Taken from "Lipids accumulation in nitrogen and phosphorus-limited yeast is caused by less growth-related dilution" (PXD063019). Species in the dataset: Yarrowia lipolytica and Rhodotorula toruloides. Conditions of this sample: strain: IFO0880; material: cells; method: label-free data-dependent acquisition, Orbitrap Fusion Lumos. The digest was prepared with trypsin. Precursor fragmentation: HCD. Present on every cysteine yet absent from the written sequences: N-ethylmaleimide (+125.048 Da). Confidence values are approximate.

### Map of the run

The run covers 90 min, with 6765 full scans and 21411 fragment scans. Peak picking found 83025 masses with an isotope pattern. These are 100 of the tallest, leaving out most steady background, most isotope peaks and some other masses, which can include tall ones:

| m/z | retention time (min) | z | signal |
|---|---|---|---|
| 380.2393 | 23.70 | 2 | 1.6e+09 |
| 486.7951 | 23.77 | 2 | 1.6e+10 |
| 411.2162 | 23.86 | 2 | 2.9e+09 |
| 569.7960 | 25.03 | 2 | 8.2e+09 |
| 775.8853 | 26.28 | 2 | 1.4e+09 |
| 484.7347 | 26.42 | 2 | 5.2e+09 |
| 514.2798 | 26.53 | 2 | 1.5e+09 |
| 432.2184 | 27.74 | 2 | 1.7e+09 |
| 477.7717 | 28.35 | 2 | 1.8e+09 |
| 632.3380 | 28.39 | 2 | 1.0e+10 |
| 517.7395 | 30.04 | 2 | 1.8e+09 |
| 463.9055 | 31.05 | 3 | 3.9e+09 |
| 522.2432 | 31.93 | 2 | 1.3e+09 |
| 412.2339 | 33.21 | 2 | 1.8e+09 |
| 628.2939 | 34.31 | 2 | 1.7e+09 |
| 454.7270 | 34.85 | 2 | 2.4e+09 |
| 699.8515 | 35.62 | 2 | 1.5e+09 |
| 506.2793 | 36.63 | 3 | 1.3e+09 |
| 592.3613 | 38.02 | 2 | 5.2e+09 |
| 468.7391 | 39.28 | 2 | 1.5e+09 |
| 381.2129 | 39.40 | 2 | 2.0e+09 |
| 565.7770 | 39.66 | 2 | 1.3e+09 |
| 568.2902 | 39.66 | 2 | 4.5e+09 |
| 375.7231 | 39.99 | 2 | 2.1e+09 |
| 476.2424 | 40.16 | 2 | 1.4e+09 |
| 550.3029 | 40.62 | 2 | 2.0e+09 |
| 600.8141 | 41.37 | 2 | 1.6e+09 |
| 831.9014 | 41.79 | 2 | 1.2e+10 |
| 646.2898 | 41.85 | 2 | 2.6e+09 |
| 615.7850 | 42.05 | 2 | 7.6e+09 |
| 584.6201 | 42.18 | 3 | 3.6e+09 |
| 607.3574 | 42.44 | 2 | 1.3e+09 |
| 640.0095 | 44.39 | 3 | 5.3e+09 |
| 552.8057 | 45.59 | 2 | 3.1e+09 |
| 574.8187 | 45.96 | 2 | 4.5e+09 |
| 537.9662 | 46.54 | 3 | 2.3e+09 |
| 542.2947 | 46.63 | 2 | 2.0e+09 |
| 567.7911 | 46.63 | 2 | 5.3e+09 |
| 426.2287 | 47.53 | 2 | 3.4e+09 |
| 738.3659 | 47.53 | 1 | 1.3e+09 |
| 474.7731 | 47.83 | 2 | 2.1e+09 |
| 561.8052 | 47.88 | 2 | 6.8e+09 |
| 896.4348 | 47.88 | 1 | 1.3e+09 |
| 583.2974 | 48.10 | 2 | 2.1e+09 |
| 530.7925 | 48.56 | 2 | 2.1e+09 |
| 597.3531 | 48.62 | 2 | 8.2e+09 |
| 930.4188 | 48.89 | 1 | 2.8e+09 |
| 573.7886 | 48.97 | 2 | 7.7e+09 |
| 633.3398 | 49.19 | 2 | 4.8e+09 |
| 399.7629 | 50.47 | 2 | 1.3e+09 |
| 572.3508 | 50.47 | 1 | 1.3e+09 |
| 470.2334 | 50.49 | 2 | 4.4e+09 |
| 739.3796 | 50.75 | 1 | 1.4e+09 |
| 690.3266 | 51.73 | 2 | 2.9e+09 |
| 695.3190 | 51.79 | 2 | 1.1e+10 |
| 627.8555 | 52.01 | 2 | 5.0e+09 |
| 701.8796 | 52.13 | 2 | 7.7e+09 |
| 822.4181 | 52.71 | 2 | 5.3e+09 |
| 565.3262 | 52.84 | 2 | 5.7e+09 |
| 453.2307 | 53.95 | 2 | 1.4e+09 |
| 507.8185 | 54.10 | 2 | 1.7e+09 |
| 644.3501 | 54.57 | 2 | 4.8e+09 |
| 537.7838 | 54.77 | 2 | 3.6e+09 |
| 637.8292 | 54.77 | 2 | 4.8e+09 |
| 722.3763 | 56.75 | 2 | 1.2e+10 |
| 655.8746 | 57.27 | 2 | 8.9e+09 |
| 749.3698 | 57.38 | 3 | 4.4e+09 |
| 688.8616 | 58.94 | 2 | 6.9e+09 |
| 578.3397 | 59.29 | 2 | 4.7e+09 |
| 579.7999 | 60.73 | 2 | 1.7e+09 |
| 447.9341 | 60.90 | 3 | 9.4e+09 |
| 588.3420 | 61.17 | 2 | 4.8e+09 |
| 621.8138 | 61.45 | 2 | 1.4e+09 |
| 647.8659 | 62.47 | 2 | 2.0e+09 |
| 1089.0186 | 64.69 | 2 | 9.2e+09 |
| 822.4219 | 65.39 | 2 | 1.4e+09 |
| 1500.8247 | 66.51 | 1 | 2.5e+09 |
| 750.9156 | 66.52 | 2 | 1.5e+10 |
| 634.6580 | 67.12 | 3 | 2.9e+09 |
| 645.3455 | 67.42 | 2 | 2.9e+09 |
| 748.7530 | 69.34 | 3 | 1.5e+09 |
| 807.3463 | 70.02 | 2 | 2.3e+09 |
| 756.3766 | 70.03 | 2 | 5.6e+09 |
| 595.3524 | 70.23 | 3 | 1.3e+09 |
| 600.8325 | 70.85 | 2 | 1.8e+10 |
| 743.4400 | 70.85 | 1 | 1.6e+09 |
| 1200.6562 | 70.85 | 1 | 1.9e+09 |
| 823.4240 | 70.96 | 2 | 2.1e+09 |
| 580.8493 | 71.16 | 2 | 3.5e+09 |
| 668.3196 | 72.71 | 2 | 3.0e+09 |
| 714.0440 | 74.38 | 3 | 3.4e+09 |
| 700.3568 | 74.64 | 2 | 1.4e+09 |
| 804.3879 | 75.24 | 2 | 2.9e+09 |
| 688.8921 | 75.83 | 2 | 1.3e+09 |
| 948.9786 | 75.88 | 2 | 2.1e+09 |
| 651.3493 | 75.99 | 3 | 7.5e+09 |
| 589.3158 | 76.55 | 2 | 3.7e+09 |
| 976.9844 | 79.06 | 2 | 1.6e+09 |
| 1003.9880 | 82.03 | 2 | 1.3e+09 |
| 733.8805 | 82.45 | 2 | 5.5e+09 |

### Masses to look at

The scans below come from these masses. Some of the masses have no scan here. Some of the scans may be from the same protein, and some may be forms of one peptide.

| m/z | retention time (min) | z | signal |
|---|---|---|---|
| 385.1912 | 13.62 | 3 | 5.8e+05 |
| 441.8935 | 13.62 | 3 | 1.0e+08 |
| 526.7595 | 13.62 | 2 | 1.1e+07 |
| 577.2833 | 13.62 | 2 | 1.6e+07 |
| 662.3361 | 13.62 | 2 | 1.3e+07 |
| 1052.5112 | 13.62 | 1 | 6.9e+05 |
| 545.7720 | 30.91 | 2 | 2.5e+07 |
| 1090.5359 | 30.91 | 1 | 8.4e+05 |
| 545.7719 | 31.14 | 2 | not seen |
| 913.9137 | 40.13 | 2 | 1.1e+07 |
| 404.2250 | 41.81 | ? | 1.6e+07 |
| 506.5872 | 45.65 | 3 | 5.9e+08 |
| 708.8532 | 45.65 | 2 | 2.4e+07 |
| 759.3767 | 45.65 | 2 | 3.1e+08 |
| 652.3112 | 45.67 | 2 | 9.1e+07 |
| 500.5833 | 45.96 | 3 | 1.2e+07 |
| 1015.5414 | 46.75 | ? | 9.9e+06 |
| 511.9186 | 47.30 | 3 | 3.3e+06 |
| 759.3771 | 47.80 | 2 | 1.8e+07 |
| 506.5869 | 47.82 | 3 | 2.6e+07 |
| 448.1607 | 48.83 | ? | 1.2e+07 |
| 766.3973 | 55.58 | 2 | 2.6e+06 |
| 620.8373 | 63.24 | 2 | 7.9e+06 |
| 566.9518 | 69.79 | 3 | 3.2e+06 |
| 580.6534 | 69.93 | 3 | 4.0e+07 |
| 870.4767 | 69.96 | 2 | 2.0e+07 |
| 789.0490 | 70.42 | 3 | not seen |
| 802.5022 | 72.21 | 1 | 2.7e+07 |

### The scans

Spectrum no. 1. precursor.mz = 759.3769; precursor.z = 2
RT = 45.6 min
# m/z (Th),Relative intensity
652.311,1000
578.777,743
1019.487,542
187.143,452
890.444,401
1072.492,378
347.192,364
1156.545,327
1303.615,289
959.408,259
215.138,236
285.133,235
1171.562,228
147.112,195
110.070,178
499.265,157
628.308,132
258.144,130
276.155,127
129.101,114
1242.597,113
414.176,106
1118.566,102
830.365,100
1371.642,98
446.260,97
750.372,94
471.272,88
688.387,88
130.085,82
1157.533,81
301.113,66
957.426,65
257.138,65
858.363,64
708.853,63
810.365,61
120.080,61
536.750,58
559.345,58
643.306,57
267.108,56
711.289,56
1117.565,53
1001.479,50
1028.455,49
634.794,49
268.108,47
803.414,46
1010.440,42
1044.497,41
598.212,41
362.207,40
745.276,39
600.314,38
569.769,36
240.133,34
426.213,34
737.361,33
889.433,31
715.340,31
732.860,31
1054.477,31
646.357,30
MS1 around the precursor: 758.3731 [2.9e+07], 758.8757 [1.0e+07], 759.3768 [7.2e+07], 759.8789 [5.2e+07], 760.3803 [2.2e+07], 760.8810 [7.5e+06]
Annotated peaks: y1 at 147.112, y2 at 276.155, y3 at 347.192, y4 at 446.260, y5 at 559.345, y6 at 688.387, y7 at 803.414, y8 at 890.444, y9 at 1019.487, y10 at 1156.545, y10^2 at 578.777, y11 at 1303.615, y11^2 at 652.311, y12^2 at 708.853, b2 at 215.138, b3 at 362.207, b4 at 499.265, b5 at 628.308, b6 at 715.340, b7 at 830.365, b8 at 959.408, b9 at 1072.492, b9^2 at 536.750, b10 at 1171.562, b11 at 1242.597, b12 at 1371.642, y1-H2O at 129.101, y1-NH3 at 130.085, y2-H2O at 258.144, y9-H2O at 1001.479, y10-H2O^2 at 569.769, y11-H2O^2 at 643.306, b9-H2O at 1054.477, a2 at 187.143, a4 at 471.272, a5 at 600.314, a9 at 1044.497, precursor-H2O^2 at 750.372, internal-FH-CO at 257.138, internal-HE at 267.108, internal-FH at 285.133, internal-FHE at 414.176, immonium H at 110.070, immonium F at 120.080
Peptide matches:
#1 TIFHESDELVAEK (99%)

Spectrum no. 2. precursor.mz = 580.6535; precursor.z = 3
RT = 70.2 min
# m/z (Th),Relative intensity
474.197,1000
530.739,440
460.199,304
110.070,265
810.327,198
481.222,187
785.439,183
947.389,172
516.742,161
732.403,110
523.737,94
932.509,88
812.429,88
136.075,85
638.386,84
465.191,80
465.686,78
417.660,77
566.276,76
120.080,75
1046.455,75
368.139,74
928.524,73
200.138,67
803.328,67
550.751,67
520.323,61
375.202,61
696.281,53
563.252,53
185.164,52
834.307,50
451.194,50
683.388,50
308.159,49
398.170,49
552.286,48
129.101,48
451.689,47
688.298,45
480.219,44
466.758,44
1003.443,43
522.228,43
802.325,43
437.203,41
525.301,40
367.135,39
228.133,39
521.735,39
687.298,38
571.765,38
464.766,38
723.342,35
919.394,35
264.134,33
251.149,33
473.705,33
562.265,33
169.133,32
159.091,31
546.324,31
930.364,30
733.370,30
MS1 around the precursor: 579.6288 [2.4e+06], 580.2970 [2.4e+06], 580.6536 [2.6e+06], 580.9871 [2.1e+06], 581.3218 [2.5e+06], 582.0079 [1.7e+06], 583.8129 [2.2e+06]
Annotated peaks: y6 at 546.324, y7 at 732.403, y9 at 928.524, y9^2 at 464.766, b2 at 251.149, b5 at 520.323, b6 at 683.388, b7 at 812.429, y1-H2O at 129.101, immonium H at 110.070, immonium Y at 136.075, immonium W at 159.091
Peptide matches:
#1 HIVVAYEPVWAIGTGK (90%)

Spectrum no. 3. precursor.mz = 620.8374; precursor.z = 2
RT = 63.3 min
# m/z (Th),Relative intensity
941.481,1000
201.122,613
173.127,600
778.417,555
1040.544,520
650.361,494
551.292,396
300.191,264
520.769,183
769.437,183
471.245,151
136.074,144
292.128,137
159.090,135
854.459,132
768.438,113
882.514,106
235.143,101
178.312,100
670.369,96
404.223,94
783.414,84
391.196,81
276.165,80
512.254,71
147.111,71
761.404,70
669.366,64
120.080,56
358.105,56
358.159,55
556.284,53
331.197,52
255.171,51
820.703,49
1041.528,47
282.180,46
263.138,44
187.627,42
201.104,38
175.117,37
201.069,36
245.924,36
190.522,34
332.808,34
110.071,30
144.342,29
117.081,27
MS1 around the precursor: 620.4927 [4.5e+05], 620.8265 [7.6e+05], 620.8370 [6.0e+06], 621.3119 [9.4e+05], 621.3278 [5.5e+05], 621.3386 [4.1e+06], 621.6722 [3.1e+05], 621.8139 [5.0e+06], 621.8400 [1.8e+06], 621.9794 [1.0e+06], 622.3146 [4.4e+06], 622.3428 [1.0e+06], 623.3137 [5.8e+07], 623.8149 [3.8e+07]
Annotated peaks: y1 at 175.117, y2 at 276.165, y3 at 404.223, y4 at 551.292, y5 at 650.361, y6 at 778.417, y7 at 941.481, y7^2 at 471.245, y8 at 1040.544, b2 at 201.122, b3 at 300.191, b3-H2O at 282.180, a2 at 173.127, internal-VY-CO at 235.143, internal-VY at 263.138, internal-YQ at 292.128, internal-VYQ at 391.196, immonium F at 120.080, immonium Y at 136.074
Peptide matches:
#1 SLVYQVFQTR (99%)

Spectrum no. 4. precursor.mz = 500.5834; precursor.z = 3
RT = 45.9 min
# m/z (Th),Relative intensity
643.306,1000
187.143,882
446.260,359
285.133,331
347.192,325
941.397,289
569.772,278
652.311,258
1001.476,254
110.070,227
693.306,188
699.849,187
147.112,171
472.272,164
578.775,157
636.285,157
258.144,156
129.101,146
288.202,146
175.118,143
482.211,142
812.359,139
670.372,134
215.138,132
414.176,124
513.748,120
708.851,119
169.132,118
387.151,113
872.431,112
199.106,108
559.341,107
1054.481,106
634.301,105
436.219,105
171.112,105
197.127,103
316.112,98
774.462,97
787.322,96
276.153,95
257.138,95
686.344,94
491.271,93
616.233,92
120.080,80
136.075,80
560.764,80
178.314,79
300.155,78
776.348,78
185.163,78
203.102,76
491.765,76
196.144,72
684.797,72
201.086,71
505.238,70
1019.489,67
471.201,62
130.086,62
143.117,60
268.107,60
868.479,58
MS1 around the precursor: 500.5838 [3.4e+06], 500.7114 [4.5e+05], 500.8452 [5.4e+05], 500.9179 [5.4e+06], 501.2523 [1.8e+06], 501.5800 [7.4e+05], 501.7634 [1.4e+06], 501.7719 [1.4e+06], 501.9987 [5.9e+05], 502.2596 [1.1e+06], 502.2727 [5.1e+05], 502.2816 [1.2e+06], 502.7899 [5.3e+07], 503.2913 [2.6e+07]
Annotated peaks: no ion series assigned
Peptide matches: not identified

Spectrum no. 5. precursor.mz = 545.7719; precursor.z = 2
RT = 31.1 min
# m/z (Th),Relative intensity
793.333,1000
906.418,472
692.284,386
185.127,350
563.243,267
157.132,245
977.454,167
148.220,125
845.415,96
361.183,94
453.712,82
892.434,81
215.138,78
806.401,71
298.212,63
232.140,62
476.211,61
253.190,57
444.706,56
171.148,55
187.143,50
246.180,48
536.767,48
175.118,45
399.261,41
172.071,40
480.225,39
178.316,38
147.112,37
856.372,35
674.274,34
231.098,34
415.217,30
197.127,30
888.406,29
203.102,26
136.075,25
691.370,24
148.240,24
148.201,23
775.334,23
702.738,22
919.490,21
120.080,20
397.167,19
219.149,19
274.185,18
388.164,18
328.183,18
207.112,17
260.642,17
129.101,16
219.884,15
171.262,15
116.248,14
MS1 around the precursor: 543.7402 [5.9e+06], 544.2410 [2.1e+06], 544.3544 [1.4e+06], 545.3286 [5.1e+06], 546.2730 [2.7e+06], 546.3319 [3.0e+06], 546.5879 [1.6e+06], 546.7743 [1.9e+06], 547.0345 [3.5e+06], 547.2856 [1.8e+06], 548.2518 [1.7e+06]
Annotated peaks: y1 at 175.118, y2 at 232.140, y3 at 361.183, y4 at 476.211, y5 at 563.243, y6 at 692.284, y7 at 793.333, y7^2 at 397.167, y8 at 906.418, y8^2 at 453.712, y9 at 977.454, b2 at 185.127, b3 at 298.212, b4 at 399.261, y6-H2O at 674.274, y7-H2O^2 at 388.164, y8-H2O at 888.406, y8-H2O^2 at 444.706, y9-H2O^2 at 480.225, a2 at 157.132, precursor-H2O^2 at 536.767, internal-IT-CO at 187.143, internal-IT-H2O at 197.127, internal-TE-CO at 203.102, internal-IT at 215.138, internal-TE at 231.098, internal-AITE at 415.217
Peptide matches:
#1 LAITESDEGR (99%)

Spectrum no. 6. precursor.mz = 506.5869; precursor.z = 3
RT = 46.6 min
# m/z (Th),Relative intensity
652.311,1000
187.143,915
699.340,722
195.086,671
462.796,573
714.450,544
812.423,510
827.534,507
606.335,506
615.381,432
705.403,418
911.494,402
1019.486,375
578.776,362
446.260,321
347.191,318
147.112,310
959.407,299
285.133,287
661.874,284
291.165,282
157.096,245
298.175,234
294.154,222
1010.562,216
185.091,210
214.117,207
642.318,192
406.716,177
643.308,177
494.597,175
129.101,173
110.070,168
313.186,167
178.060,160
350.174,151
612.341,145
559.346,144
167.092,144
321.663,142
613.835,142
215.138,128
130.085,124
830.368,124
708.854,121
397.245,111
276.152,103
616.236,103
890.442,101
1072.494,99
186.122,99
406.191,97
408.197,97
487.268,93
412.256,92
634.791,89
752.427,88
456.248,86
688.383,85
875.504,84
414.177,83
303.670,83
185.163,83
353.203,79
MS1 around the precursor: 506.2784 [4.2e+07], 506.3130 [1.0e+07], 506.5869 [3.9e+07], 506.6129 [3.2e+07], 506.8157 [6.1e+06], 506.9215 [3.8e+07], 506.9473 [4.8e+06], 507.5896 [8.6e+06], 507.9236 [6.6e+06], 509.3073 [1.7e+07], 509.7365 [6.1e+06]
The same neutral mass as scan 1, at another charge. Shared peaks include that scan's y4, y5, y6, y8, y9, y10^2, y11^2 and y12^2.
Annotated peaks: y1 at 147.112, y2 at 276.152, y3 at 347.191, y4 at 446.260, y5 at 559.346, y6 at 688.383, y8 at 890.442, y9 at 1019.486, y10^2 at 578.776, y11^2 at 652.311, y12^2 at 708.854, b2 at 215.138, b7 at 830.368, b8 at 959.407, b9 at 1072.494, y1-H2O at 129.101, y1-NH3 at 130.085, y11-H2O^2 at 643.308, a2 at 187.143, internal-FHE at 414.177, immonium H at 110.070
Peptide matches:
#1 TIFHESDELVAEK (99%)

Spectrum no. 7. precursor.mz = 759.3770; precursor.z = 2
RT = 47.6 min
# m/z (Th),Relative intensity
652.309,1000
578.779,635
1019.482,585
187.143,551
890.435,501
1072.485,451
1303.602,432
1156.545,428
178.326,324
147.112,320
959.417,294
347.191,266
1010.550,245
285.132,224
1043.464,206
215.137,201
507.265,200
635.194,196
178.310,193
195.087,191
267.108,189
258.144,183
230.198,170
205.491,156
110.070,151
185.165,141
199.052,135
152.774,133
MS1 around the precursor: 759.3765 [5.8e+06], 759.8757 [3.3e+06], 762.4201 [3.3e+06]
Same precursor as scan 1, but 2 min later. Shared peaks include that scan's y1, y3, y8, y9, y10, y10^2, y11 and y11^2.
Annotated peaks: y1 at 147.112, y3 at 347.191, y8 at 890.435, y9 at 1019.482, y10 at 1156.545, y10^2 at 578.779, y11 at 1303.602, y11^2 at 652.309, b2 at 215.137, b8 at 959.417, b9 at 1072.485, y2-H2O at 258.144, a2 at 187.143, internal-HE at 267.108, internal-FH at 285.132, immonium H at 110.070
Peptide matches:
#1 TIFHESDELVAEK (99%)

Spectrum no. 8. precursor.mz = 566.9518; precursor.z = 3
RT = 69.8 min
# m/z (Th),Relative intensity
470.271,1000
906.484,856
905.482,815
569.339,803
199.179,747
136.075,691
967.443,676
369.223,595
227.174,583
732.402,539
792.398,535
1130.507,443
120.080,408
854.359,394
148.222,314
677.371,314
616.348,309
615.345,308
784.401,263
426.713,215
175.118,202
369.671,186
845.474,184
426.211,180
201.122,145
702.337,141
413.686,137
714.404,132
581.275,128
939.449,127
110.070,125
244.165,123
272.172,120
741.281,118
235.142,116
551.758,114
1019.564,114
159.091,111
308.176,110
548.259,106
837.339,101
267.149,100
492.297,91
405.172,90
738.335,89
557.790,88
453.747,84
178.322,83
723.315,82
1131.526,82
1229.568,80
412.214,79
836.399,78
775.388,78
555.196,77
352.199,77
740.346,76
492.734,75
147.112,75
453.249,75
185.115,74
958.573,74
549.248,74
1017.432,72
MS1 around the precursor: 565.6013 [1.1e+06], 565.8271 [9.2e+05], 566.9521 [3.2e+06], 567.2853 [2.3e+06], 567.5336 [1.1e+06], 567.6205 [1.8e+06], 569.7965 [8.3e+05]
Annotated peaks: y1 at 175.118, y2 at 272.172, y3 at 369.223, y3^2 at 185.115, y4 at 470.271, y5 at 569.339, y6 at 732.402, y8 at 958.573, y13^2 at 784.401, b5 at 555.196, b6 at 741.281, b7 at 854.359, b8 at 967.443, b9 at 1130.507, b10 at 1229.568, y3-NH3 at 352.199, y4-NH3 at 453.249, b7-NH3 at 837.339, a8 at 939.449, internal-LL-CO at 199.179, internal-VT at 201.122, internal-LL at 227.174, immonium H at 110.070, immonium Y at 136.075, immonium W at 159.091
Peptide matches:
#1 MNGDHWLLYVTPPR (99%)

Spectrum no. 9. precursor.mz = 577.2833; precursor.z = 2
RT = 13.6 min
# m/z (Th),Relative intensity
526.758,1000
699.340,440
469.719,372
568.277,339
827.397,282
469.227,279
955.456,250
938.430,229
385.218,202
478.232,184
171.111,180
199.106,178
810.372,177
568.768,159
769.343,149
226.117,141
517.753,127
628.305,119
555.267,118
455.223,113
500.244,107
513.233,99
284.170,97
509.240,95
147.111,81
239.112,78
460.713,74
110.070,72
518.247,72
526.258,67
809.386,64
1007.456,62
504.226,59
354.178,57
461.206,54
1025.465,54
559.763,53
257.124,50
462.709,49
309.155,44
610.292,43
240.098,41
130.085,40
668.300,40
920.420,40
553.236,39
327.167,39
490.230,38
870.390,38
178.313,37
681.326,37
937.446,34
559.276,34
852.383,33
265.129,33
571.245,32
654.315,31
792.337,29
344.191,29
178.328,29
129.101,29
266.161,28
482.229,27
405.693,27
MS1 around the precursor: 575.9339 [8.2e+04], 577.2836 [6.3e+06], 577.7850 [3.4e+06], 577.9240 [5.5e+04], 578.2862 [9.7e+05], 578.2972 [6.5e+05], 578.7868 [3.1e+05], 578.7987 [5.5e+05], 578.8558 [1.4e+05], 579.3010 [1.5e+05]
Annotated peaks: y1 at 147.111, y2 at 284.170, y3 at 385.218, y4 at 500.244, y5 at 628.305, y6 at 699.340, y7 at 827.397, y8 at 955.456, y8^2 at 478.232, y9^2 at 526.758, b2 at 199.106, b3 at 327.167, b4 at 455.223, b5 at 526.258, b6 at 654.315, b7 at 769.343, b8 at 870.390, b9 at 1007.456, b9^2 at 504.226, y1-H2O at 129.101, y1-NH3 at 130.085, y2-H2O at 266.161, y4-H2O at 482.229, y5-H2O at 610.292, y6-H2O at 681.326, y7-H2O at 809.386, y7-NH3 at 810.372, y7-NH3^2 at 405.693, y8-H2O at 937.446, y8-NH3 at 938.430, y8-H2O^2 at 469.227, y8-NH3^2 at 469.719, y9-H2O^2 at 517.753, y9-NH3^2 at 518.247, b3-H2O at 309.155, b5-NH3 at 509.240, b8-H2O at 852.383, a2 at 171.111, precursor-H2O^2 at 568.277, precursor-NH3^2 at 568.768, internal-PQ at 226.117, internal-TH at 239.112, internal-QQ at 257.124, internal-PQQ at 354.178, internal-PQQAQD at 668.300, immonium H at 110.070
Peptide matches:
#1 TPQQAQDTHK (99%)

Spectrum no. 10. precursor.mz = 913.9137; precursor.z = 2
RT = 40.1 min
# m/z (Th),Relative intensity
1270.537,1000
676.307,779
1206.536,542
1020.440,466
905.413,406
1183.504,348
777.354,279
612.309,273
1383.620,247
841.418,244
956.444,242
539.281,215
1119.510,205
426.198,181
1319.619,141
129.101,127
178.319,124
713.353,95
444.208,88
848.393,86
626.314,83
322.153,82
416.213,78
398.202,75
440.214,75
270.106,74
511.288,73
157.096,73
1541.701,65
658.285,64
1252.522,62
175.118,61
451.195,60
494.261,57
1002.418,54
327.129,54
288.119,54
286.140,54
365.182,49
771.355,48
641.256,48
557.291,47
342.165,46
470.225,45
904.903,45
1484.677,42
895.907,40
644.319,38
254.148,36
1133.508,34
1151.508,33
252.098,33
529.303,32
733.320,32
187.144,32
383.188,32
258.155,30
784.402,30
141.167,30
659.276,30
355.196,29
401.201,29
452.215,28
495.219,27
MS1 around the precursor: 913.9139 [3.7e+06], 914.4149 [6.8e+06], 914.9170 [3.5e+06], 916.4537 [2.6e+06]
Annotated peaks: y1 at 175.118, y2 at 322.153, y3 at 451.195, y5 at 676.307, y6 at 777.354, y7 at 848.393, y8 at 905.413, y9 at 1020.440, y10 at 1183.504, y11 at 1270.537, y12 at 1383.620, y13 at 1484.677, y14 at 1541.701, y14^2 at 771.355, b2 at 157.096, b3 at 286.140, b5 at 444.208, b6 at 557.291, b7 at 644.319, b12 at 1151.508, y2-CH4SO at 258.155, y5-CH4SO at 612.309, y5-NH3 at 659.276, y6-CH4SO at 713.353, y8-CH4SO at 841.418, y9-CH4SO at 956.444, y9-H2O at 1002.418, y10-CH4SO at 1119.510, y11-CH4SO at 1206.536, y11-H2O at 1252.522, y12-CH4SO at 1319.619, b5-H2O at 426.198, b6-H2O at 539.281, b7-H2O at 626.314, b12-H2O at 1133.508, a2 at 129.101, a5 at 416.213, precursor-H2O^2 at 904.903, internal-EGT-H2O at 270.106, internal-EGT at 288.119, internal-ATPQ at 398.202, internal-EGTI at 401.201
Peptide matches:
#1 GVEGTISYDGATPQEM[+15.9949]R (99%)

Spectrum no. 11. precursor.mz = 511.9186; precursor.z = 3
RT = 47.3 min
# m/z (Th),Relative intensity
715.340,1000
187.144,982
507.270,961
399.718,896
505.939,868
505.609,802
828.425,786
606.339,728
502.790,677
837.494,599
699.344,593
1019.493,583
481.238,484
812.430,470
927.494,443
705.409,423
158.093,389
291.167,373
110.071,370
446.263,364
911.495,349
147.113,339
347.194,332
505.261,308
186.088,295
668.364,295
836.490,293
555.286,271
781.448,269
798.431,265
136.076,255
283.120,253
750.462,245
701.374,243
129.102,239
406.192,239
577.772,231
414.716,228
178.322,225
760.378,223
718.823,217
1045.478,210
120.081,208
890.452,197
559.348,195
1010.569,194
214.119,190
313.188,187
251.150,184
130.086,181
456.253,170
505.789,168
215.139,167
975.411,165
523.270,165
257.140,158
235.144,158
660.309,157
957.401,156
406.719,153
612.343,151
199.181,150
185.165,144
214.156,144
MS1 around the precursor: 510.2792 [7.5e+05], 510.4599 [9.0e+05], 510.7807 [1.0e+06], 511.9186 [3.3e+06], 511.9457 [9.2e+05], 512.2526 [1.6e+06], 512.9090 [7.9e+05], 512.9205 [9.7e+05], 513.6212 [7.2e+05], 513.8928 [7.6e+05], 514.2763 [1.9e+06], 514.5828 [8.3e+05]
Relative to scan 7, this peptide measures about 15.99 Da heavier. Recurring here: scan 7's b2, y1, y3, y8 and y9. Shifted by that mass, divided by the ion's charge: that scan's b8 to 975.411, y11^2 to 660.309.
Annotated peaks: y1 at 147.113, y3 at 347.194, y4 at 446.263, y5 at 559.348, y8 at 890.452, y9 at 1019.493, y11^2 at 660.309, b2 at 215.139, b8 at 975.411, y1-H2O at 129.102, y1-NH3 at 130.086, y10-H2O^2 at 577.772, b8-H2O at 957.401, a2 at 187.144, immonium H at 110.071, immonium F at 120.081
Peptide matches:
#1 TIFH[+15.9949]ESDELVAEK (75%)
#2 other (25%)

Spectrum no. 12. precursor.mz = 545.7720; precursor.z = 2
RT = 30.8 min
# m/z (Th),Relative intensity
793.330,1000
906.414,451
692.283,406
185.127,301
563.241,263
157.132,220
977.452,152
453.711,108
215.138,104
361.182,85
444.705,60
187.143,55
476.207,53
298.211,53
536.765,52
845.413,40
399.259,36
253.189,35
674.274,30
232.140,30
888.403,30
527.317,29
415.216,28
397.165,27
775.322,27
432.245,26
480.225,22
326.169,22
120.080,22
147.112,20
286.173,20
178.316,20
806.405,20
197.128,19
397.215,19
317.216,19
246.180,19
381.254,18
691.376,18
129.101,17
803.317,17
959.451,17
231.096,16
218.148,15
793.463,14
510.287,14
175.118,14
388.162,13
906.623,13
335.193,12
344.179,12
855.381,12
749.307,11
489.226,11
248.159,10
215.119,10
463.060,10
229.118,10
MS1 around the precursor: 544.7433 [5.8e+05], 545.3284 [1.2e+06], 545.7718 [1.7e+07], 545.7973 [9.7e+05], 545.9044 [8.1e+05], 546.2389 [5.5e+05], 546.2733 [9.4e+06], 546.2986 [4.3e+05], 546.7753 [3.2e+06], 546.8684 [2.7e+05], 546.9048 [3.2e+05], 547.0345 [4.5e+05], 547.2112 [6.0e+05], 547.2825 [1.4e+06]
The same precursor as scan 5 and at about the same time. Shared peaks include scan 5's y4, y5, y6, y7, y7^2, y8, y8^2 and y9.
Annotated peaks: y1 at 175.118, y2 at 232.140, y3 at 361.182, y4 at 476.207, y5 at 563.241, y6 at 692.283, y7 at 793.330, y7^2 at 397.165, y8 at 906.414, y8^2 at 453.711, y9 at 977.452, y9^2 at 489.226, b2 at 185.127, b3 at 298.211, b4 at 399.259, y6-H2O at 674.274, y7-H2O at 775.322, y7-H2O^2 at 388.162, y8-H2O at 888.403, y8-H2O^2 at 444.705, y9-H2O^2 at 480.225, b5-H2O at 510.287, a2 at 157.132, precursor-H2O^2 at 536.765, internal-IT-CO at 187.143, internal-IT-H2O at 197.128, internal-IT at 215.138, internal-TE at 231.096, internal-AIT at 286.173, internal-ITE-H2O at 326.169, internal-ITE at 344.179, internal-AITE at 415.216
Peptide matches:
#1 LAITESDEGR (99%)

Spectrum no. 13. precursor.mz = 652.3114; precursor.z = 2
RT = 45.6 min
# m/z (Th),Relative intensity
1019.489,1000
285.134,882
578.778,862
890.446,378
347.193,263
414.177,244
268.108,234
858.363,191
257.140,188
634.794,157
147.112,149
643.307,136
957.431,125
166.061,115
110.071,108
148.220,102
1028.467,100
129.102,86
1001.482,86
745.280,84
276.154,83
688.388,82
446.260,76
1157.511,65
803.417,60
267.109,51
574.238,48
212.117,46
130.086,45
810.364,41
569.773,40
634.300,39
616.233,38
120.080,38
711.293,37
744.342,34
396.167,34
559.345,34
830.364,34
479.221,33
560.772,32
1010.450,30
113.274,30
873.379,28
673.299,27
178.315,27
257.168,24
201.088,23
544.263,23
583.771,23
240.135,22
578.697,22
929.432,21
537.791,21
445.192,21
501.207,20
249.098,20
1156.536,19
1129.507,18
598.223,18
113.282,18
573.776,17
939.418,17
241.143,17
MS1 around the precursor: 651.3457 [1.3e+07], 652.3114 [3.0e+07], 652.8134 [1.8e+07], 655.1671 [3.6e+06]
Against scan 6, the neutral mass is about 214.13 Da lighter. The two peak together, so the shorter may have broken off the longer in the ion source. Shared peaks include that scan's y2, y3, y4, y5, y6, y8, y9 and y10^2. Moved by the same mass: scan 6's b7 to 616.233 (b5 here), b8 to 745.280 (b6 here), b9 to 858.363 (b7 here).
Annotated peaks: y1 at 147.112, y2 at 276.154, y3 at 347.193, y4 at 446.260, y5 at 559.345, y6 at 688.388, y7 at 803.417, y8 at 890.446, y9 at 1019.489, y10^2 at 578.778, b2 at 285.134, b3 at 414.177, b4 at 501.207, b5 at 616.233, b6 at 745.280, b7 at 858.363, b8 at 957.431, b8^2 at 479.221, b9 at 1028.467, b10 at 1157.511, y1-H2O at 129.102, y1-NH3 at 130.086, y9-H2O at 1001.482, y10-H2O^2 at 569.773, b3-H2O at 396.167, b5-H2O at 598.223, b8-H2O at 939.418, b9-H2O at 1010.450, a2 at 257.140, a7 at 830.364, a8 at 929.432, precursor-H2O^2 at 643.307, internal-AE at 201.088, internal-HE-H2O at 249.098, internal-HE at 267.109, internal-SDEL at 445.192, immonium H at 110.071, immonium F at 120.080
Peptide matches:
#1 FHESDELVAEK (99%)

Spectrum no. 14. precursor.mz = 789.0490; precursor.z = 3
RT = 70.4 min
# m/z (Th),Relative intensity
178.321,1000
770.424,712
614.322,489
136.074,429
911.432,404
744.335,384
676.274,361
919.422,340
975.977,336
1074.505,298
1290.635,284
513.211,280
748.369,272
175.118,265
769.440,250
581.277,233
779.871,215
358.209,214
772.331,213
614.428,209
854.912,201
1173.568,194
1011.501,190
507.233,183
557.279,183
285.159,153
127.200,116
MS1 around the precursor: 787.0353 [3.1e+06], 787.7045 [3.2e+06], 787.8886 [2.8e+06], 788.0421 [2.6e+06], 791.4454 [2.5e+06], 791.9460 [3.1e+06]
Annotated peaks: no ion series assigned
Peptide matches: no confident match

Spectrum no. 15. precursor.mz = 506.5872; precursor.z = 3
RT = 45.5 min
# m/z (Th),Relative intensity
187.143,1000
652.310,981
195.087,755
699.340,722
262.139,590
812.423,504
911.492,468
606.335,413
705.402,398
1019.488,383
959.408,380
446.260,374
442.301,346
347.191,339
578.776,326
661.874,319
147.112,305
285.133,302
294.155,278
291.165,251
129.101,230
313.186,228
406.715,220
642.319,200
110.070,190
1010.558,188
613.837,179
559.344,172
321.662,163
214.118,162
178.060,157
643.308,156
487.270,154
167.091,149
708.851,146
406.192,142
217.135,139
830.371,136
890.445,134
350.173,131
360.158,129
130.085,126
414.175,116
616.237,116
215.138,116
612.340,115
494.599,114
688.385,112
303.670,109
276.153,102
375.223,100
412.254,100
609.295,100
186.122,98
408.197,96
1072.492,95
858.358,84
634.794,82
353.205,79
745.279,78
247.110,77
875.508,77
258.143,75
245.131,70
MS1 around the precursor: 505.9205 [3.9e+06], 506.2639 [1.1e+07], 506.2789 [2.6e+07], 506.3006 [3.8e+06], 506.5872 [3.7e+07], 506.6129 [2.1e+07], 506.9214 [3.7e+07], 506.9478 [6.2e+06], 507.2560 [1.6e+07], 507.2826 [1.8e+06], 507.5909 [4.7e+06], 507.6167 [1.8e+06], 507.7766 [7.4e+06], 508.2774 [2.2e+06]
Same neutral mass as scan 7, at another charge, but 2 min earlier. Shared peaks include that scan's b8, b9, y1, y3, y8, y9, y10^2 and y11^2.
Annotated peaks: y1 at 147.112, y2 at 276.153, y3 at 347.191, y4 at 446.260, y5 at 559.344, y6 at 688.385, y8 at 890.445, y9 at 1019.488, y10^2 at 578.776, y11^2 at 652.310, y12^2 at 708.851, b2 at 215.138, b7 at 830.371, b8 at 959.408, b9 at 1072.492, y1-H2O at 129.101, y1-NH3 at 130.085, y2-H2O at 258.143, y11-H2O^2 at 643.308, a2 at 187.143, internal-FHE at 414.175, immonium H at 110.070
Peptide matches:
#1 TIFHESDELVAEK (99%)

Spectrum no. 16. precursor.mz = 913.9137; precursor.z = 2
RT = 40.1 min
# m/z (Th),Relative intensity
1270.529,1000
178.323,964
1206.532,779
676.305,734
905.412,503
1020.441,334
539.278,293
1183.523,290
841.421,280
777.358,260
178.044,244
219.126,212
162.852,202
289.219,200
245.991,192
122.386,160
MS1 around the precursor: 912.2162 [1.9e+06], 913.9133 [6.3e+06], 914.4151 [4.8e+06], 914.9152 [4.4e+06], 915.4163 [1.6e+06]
The same precursor as scan 10 and at about the same time. The peaks in common include that scan's y5, y6, y8, y9, y10 and y11.
Annotated peaks: y5 at 676.305, y6 at 777.358, y8 at 905.412, y9 at 1020.441, y10 at 1183.523, y11 at 1270.529, y11-CH4SO at 1206.532, b6-H2O at 539.278
Peptide matches:
#1 GVEGTISYDGATPQEM[+15.9949]R (90%)

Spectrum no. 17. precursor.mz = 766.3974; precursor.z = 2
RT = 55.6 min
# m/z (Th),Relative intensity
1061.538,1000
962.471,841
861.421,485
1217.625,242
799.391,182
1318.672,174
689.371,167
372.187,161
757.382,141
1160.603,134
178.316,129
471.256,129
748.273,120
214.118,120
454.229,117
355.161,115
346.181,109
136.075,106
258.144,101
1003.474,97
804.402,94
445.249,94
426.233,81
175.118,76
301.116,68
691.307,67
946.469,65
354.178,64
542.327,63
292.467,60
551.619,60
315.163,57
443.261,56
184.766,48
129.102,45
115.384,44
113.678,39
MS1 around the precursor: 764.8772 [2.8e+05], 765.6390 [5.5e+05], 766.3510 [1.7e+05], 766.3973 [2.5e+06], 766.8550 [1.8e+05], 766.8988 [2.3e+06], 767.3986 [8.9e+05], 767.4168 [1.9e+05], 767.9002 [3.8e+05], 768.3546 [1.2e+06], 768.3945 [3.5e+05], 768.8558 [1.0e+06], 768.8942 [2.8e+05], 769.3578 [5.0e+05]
Annotated peaks: y1 at 175.118, y3 at 346.181, y4 at 445.249, y6 at 689.371, y7 at 804.402, y8 at 861.421, y9 at 962.471, y10 at 1061.538, y11 at 1160.603, y12 at 1217.625, y13 at 1318.672, b2 at 214.118, b3 at 315.163, b4 at 372.187, b5 at 471.256, b4-H2O at 354.178, b4-NH3 at 355.161, b5-NH3 at 454.229, a5 at 443.261, precursor-H2O^2 at 757.382, internal-TGV at 258.144
Peptide matches:
#1 VNTGVVTGDMLVNGR (99%)

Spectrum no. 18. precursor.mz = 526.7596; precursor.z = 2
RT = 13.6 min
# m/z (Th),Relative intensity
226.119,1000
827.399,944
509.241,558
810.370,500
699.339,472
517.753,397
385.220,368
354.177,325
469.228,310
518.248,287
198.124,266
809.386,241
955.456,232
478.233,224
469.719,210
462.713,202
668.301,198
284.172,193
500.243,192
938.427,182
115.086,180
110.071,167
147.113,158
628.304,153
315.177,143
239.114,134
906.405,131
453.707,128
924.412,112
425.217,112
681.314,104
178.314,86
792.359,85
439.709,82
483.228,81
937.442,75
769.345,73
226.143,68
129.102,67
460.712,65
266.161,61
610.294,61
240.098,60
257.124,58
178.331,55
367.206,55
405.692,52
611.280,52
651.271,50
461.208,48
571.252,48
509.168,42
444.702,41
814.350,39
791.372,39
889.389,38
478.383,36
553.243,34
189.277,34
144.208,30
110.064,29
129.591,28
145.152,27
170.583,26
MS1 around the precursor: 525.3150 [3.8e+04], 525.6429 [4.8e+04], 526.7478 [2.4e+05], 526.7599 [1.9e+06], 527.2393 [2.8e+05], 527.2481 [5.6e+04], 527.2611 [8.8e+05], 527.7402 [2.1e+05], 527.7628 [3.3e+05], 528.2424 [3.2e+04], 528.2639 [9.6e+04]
Against scan 9, the neutral mass is about 101.05 Da lighter. The two peak together, so the shorter may have broken off the longer in the ion source. Recurring here: scan 9's y2, y3, y4, y5, y6, y7, y8 and y8^2. Moved by the same mass: that scan's b3 to 226.119 (b2 here), b4 to 354.177 (b3 here), b5 to 425.217 (b4 here), b7 to 668.301 (b6 here), b8 to 769.345 (b7 here).
Annotated peaks: y1 at 147.113, y2 at 284.172, y3 at 385.220, y4 at 500.243, y5 at 628.304, y6 at 699.339, y7 at 827.399, y8 at 955.456, y8^2 at 478.233, b2 at 226.119, b3 at 354.177, b4 at 425.217, b6 at 668.301, b7 at 769.345, b8 at 906.405, b8^2 at 453.707, y1-H2O at 129.102, y2-H2O at 266.161, y3-H2O at 367.206, y5-H2O at 610.294, y5-NH3 at 611.280, y7-H2O at 809.386, y7-NH3 at 810.370, y7-NH3^2 at 405.692, y8-H2O at 937.442, y8-NH3 at 938.427, y8-H2O^2 at 469.228, y8-NH3^2 at 469.719, b6-NH3 at 651.271, b8-NH3 at 889.389, b8-H2O^2 at 444.702, a2 at 198.124, precursor-H2O^2 at 517.753, precursor-NH3^2 at 518.248, internal-TH at 239.114, internal-QQ at 257.124, immonium H at 110.071
Peptide matches:
#1 PQQAQDTHK (99%)

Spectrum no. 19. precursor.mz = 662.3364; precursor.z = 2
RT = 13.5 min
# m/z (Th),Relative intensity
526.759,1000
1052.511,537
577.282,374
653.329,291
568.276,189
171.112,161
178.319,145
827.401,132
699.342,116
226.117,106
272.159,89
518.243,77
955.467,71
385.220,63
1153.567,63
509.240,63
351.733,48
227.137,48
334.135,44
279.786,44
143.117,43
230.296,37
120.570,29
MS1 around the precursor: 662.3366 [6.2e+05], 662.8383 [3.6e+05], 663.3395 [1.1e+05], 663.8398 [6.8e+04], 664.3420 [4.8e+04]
Compared with scan 9, the neutral mass is about 170.11 Da heavier. The two peak together, so the shorter may have broken off the longer in the ion source. Shared peaks include scan 9's y3, y6, y7, y8 and y9^2.
Annotated peaks: y3 at 385.220, y6 at 699.342, y7 at 827.401, y8 at 955.467, y9 at 1052.511, y9^2 at 526.759, y10 at 1153.567, y10^2 at 577.282, b2 at 171.112, b3 at 272.159, y9-NH3^2 at 518.243, y10-H2O^2 at 568.276, a2 at 143.117, precursor-H2O^2 at 653.329, internal-PQ at 226.117
Peptide matches:
#1 VATPQQAQDTHK (99%)

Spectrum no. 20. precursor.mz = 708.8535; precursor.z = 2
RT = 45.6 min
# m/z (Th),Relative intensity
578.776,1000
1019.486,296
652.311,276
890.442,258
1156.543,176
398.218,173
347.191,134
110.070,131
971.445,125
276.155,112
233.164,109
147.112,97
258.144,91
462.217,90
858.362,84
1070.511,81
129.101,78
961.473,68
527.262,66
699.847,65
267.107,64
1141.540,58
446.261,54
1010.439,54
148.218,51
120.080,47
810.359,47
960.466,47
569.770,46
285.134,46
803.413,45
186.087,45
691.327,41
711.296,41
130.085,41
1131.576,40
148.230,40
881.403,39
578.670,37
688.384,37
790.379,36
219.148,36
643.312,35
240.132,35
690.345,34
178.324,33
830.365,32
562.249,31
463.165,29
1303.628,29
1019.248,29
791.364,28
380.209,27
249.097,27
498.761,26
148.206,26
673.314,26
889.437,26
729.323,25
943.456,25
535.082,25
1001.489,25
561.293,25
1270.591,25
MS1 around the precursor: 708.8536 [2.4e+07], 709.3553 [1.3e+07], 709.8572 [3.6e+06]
Compared with scan 6, the neutral mass is about 101.05 Da lighter. The two peak together, so the shorter may have broken off the longer in the ion source. The peaks in common include that scan's y2, y3, y4, y6, y8, y9, y10^2 and y11^2. Moved by the same mass: scan 6's b7 to 729.323 (b6 here), b8 to 858.362 (b7 here), b9 to 971.445 (b8 here).
Annotated peaks: y1 at 147.112, y2 at 276.155, y3 at 347.191, y4 at 446.261, y6 at 688.384, y7 at 803.413, y8 at 890.442, y9 at 1019.486, y10 at 1156.543, y10^2 at 578.776, y11^2 at 652.311, b3 at 398.218, b4 at 527.262, b6 at 729.323, b7 at 858.362, b8 at 971.445, b9 at 1070.511, b10 at 1141.540, b11 at 1270.591, y1-H2O at 129.101, y1-NH3 at 130.085, y2-H2O at 258.144, y10-H2O^2 at 569.770, y11-H2O^2 at 643.312, b3-H2O at 380.209, a2 at 233.164, a7 at 830.365, precursor-H2O^2 at 699.847, internal-HE-H2O at 249.097, internal-HE at 267.107, internal-FH at 285.134, immonium H at 110.070, immonium F at 120.080
Peptide matches:
#1 IFHESDELVAEK (99%)

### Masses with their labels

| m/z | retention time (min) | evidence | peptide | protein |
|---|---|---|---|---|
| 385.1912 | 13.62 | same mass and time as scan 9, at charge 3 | TPQQAQDTHK | Triosephosphate isomerase (A0A2T0A1U1) |
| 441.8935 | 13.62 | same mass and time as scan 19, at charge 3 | VATPQQAQDTHK | Triosephosphate isomerase (A0A2T0A1U1) |
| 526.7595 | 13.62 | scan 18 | PQQAQDTHK | Triosephosphate isomerase (A0A2T0A1U1) |
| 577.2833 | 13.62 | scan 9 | TPQQAQDTHK | Triosephosphate isomerase (A0A2T0A1U1) |
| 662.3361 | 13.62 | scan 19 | VATPQQAQDTHK | Triosephosphate isomerase (A0A2T0A1U1) |
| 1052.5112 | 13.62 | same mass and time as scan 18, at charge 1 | PQQAQDTHK | Triosephosphate isomerase (A0A2T0A1U1) |
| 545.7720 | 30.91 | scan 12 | LAITESDEGR | ABC-2 type transporter-domain containing protein (A0A2T0A989) |
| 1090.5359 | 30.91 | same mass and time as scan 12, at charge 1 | LAITESDEGR | ABC-2 type transporter-domain containing protein (A0A2T0A989) |
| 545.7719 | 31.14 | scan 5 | LAITESDEGR | ABC-2 type transporter-domain containing protein (A0A2T0A989) |
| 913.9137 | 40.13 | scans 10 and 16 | GVEGTISYDGATPQEM[+15.9949]R | ABC-2 type transporter-domain containing protein (A0A2T0A989) |
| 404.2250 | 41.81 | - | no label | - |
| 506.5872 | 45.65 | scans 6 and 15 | TIFHESDELVAEK | Triosephosphate isomerase (A0A2T0A1U1) |
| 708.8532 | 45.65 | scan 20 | IFHESDELVAEK | Triosephosphate isomerase (A0A2T0A1U1) |
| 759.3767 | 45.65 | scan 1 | TIFHESDELVAEK | Triosephosphate isomerase (A0A2T0A1U1) |
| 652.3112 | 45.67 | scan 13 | FHESDELVAEK | Triosephosphate isomerase (A0A2T0A1U1) |
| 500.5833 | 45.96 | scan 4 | no label | - |
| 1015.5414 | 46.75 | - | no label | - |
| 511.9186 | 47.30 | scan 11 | TIFH[+15.9949]ESDELVAEK (uncertain) | Triosephosphate isomerase (A0A2T0A1U1), if the peptide is right |
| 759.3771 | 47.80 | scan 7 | TIFHESDELVAEK | Triosephosphate isomerase (A0A2T0A1U1) |
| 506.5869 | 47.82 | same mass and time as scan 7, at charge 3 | TIFHESDELVAEK | Triosephosphate isomerase (A0A2T0A1U1) |
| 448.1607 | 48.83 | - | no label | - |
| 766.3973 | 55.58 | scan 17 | VNTGVVTGDMLVNGR | ABC-2 type transporter-domain containing protein (A0A2T0A989) |
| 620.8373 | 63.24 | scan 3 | SLVYQVFQTR | Adenosylmethionine decarboxylase (A0A2S9ZXG7) |
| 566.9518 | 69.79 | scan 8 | MNGDHWLLYVTPPR | Adenosylmethionine decarboxylase (A0A2S9ZXG7) |
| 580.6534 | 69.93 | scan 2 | HIVVAYEPVWAIGTGK | Triosephosphate isomerase (A0A2T0A1U1) |
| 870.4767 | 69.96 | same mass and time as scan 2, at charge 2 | HIVVAYEPVWAIGTGK | Triosephosphate isomerase (A0A2T0A1U1) |
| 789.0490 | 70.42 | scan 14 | no label | - |
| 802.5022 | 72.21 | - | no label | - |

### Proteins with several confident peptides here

- Scans 1, 2, 6, 7, 9, 13, 15, 18, 19 and 20: 7 peptides of Triosephosphate isomerase (AAT19DRAFT_9300, A0A2T0A1U1). These scans cover residues 100-112 and 161-188 of its 259 residues. Scan 11 may belong here too.
- Scans 3 and 8: 2 peptides of Adenosylmethionine decarboxylase (AAT19DRAFT_11217, A0A2S9ZXG7). These scans cover residues 191-204 and 485-494 of its 497 residues.
- Scans 5, 10, 12, 16 and 17: 3 peptides of ABC-2 type transporter-domain containing protein (AAT19DRAFT_14911, A0A2T0A989). These scans cover residues 274-290, 523-532 and 971-985 of its 1590 residues.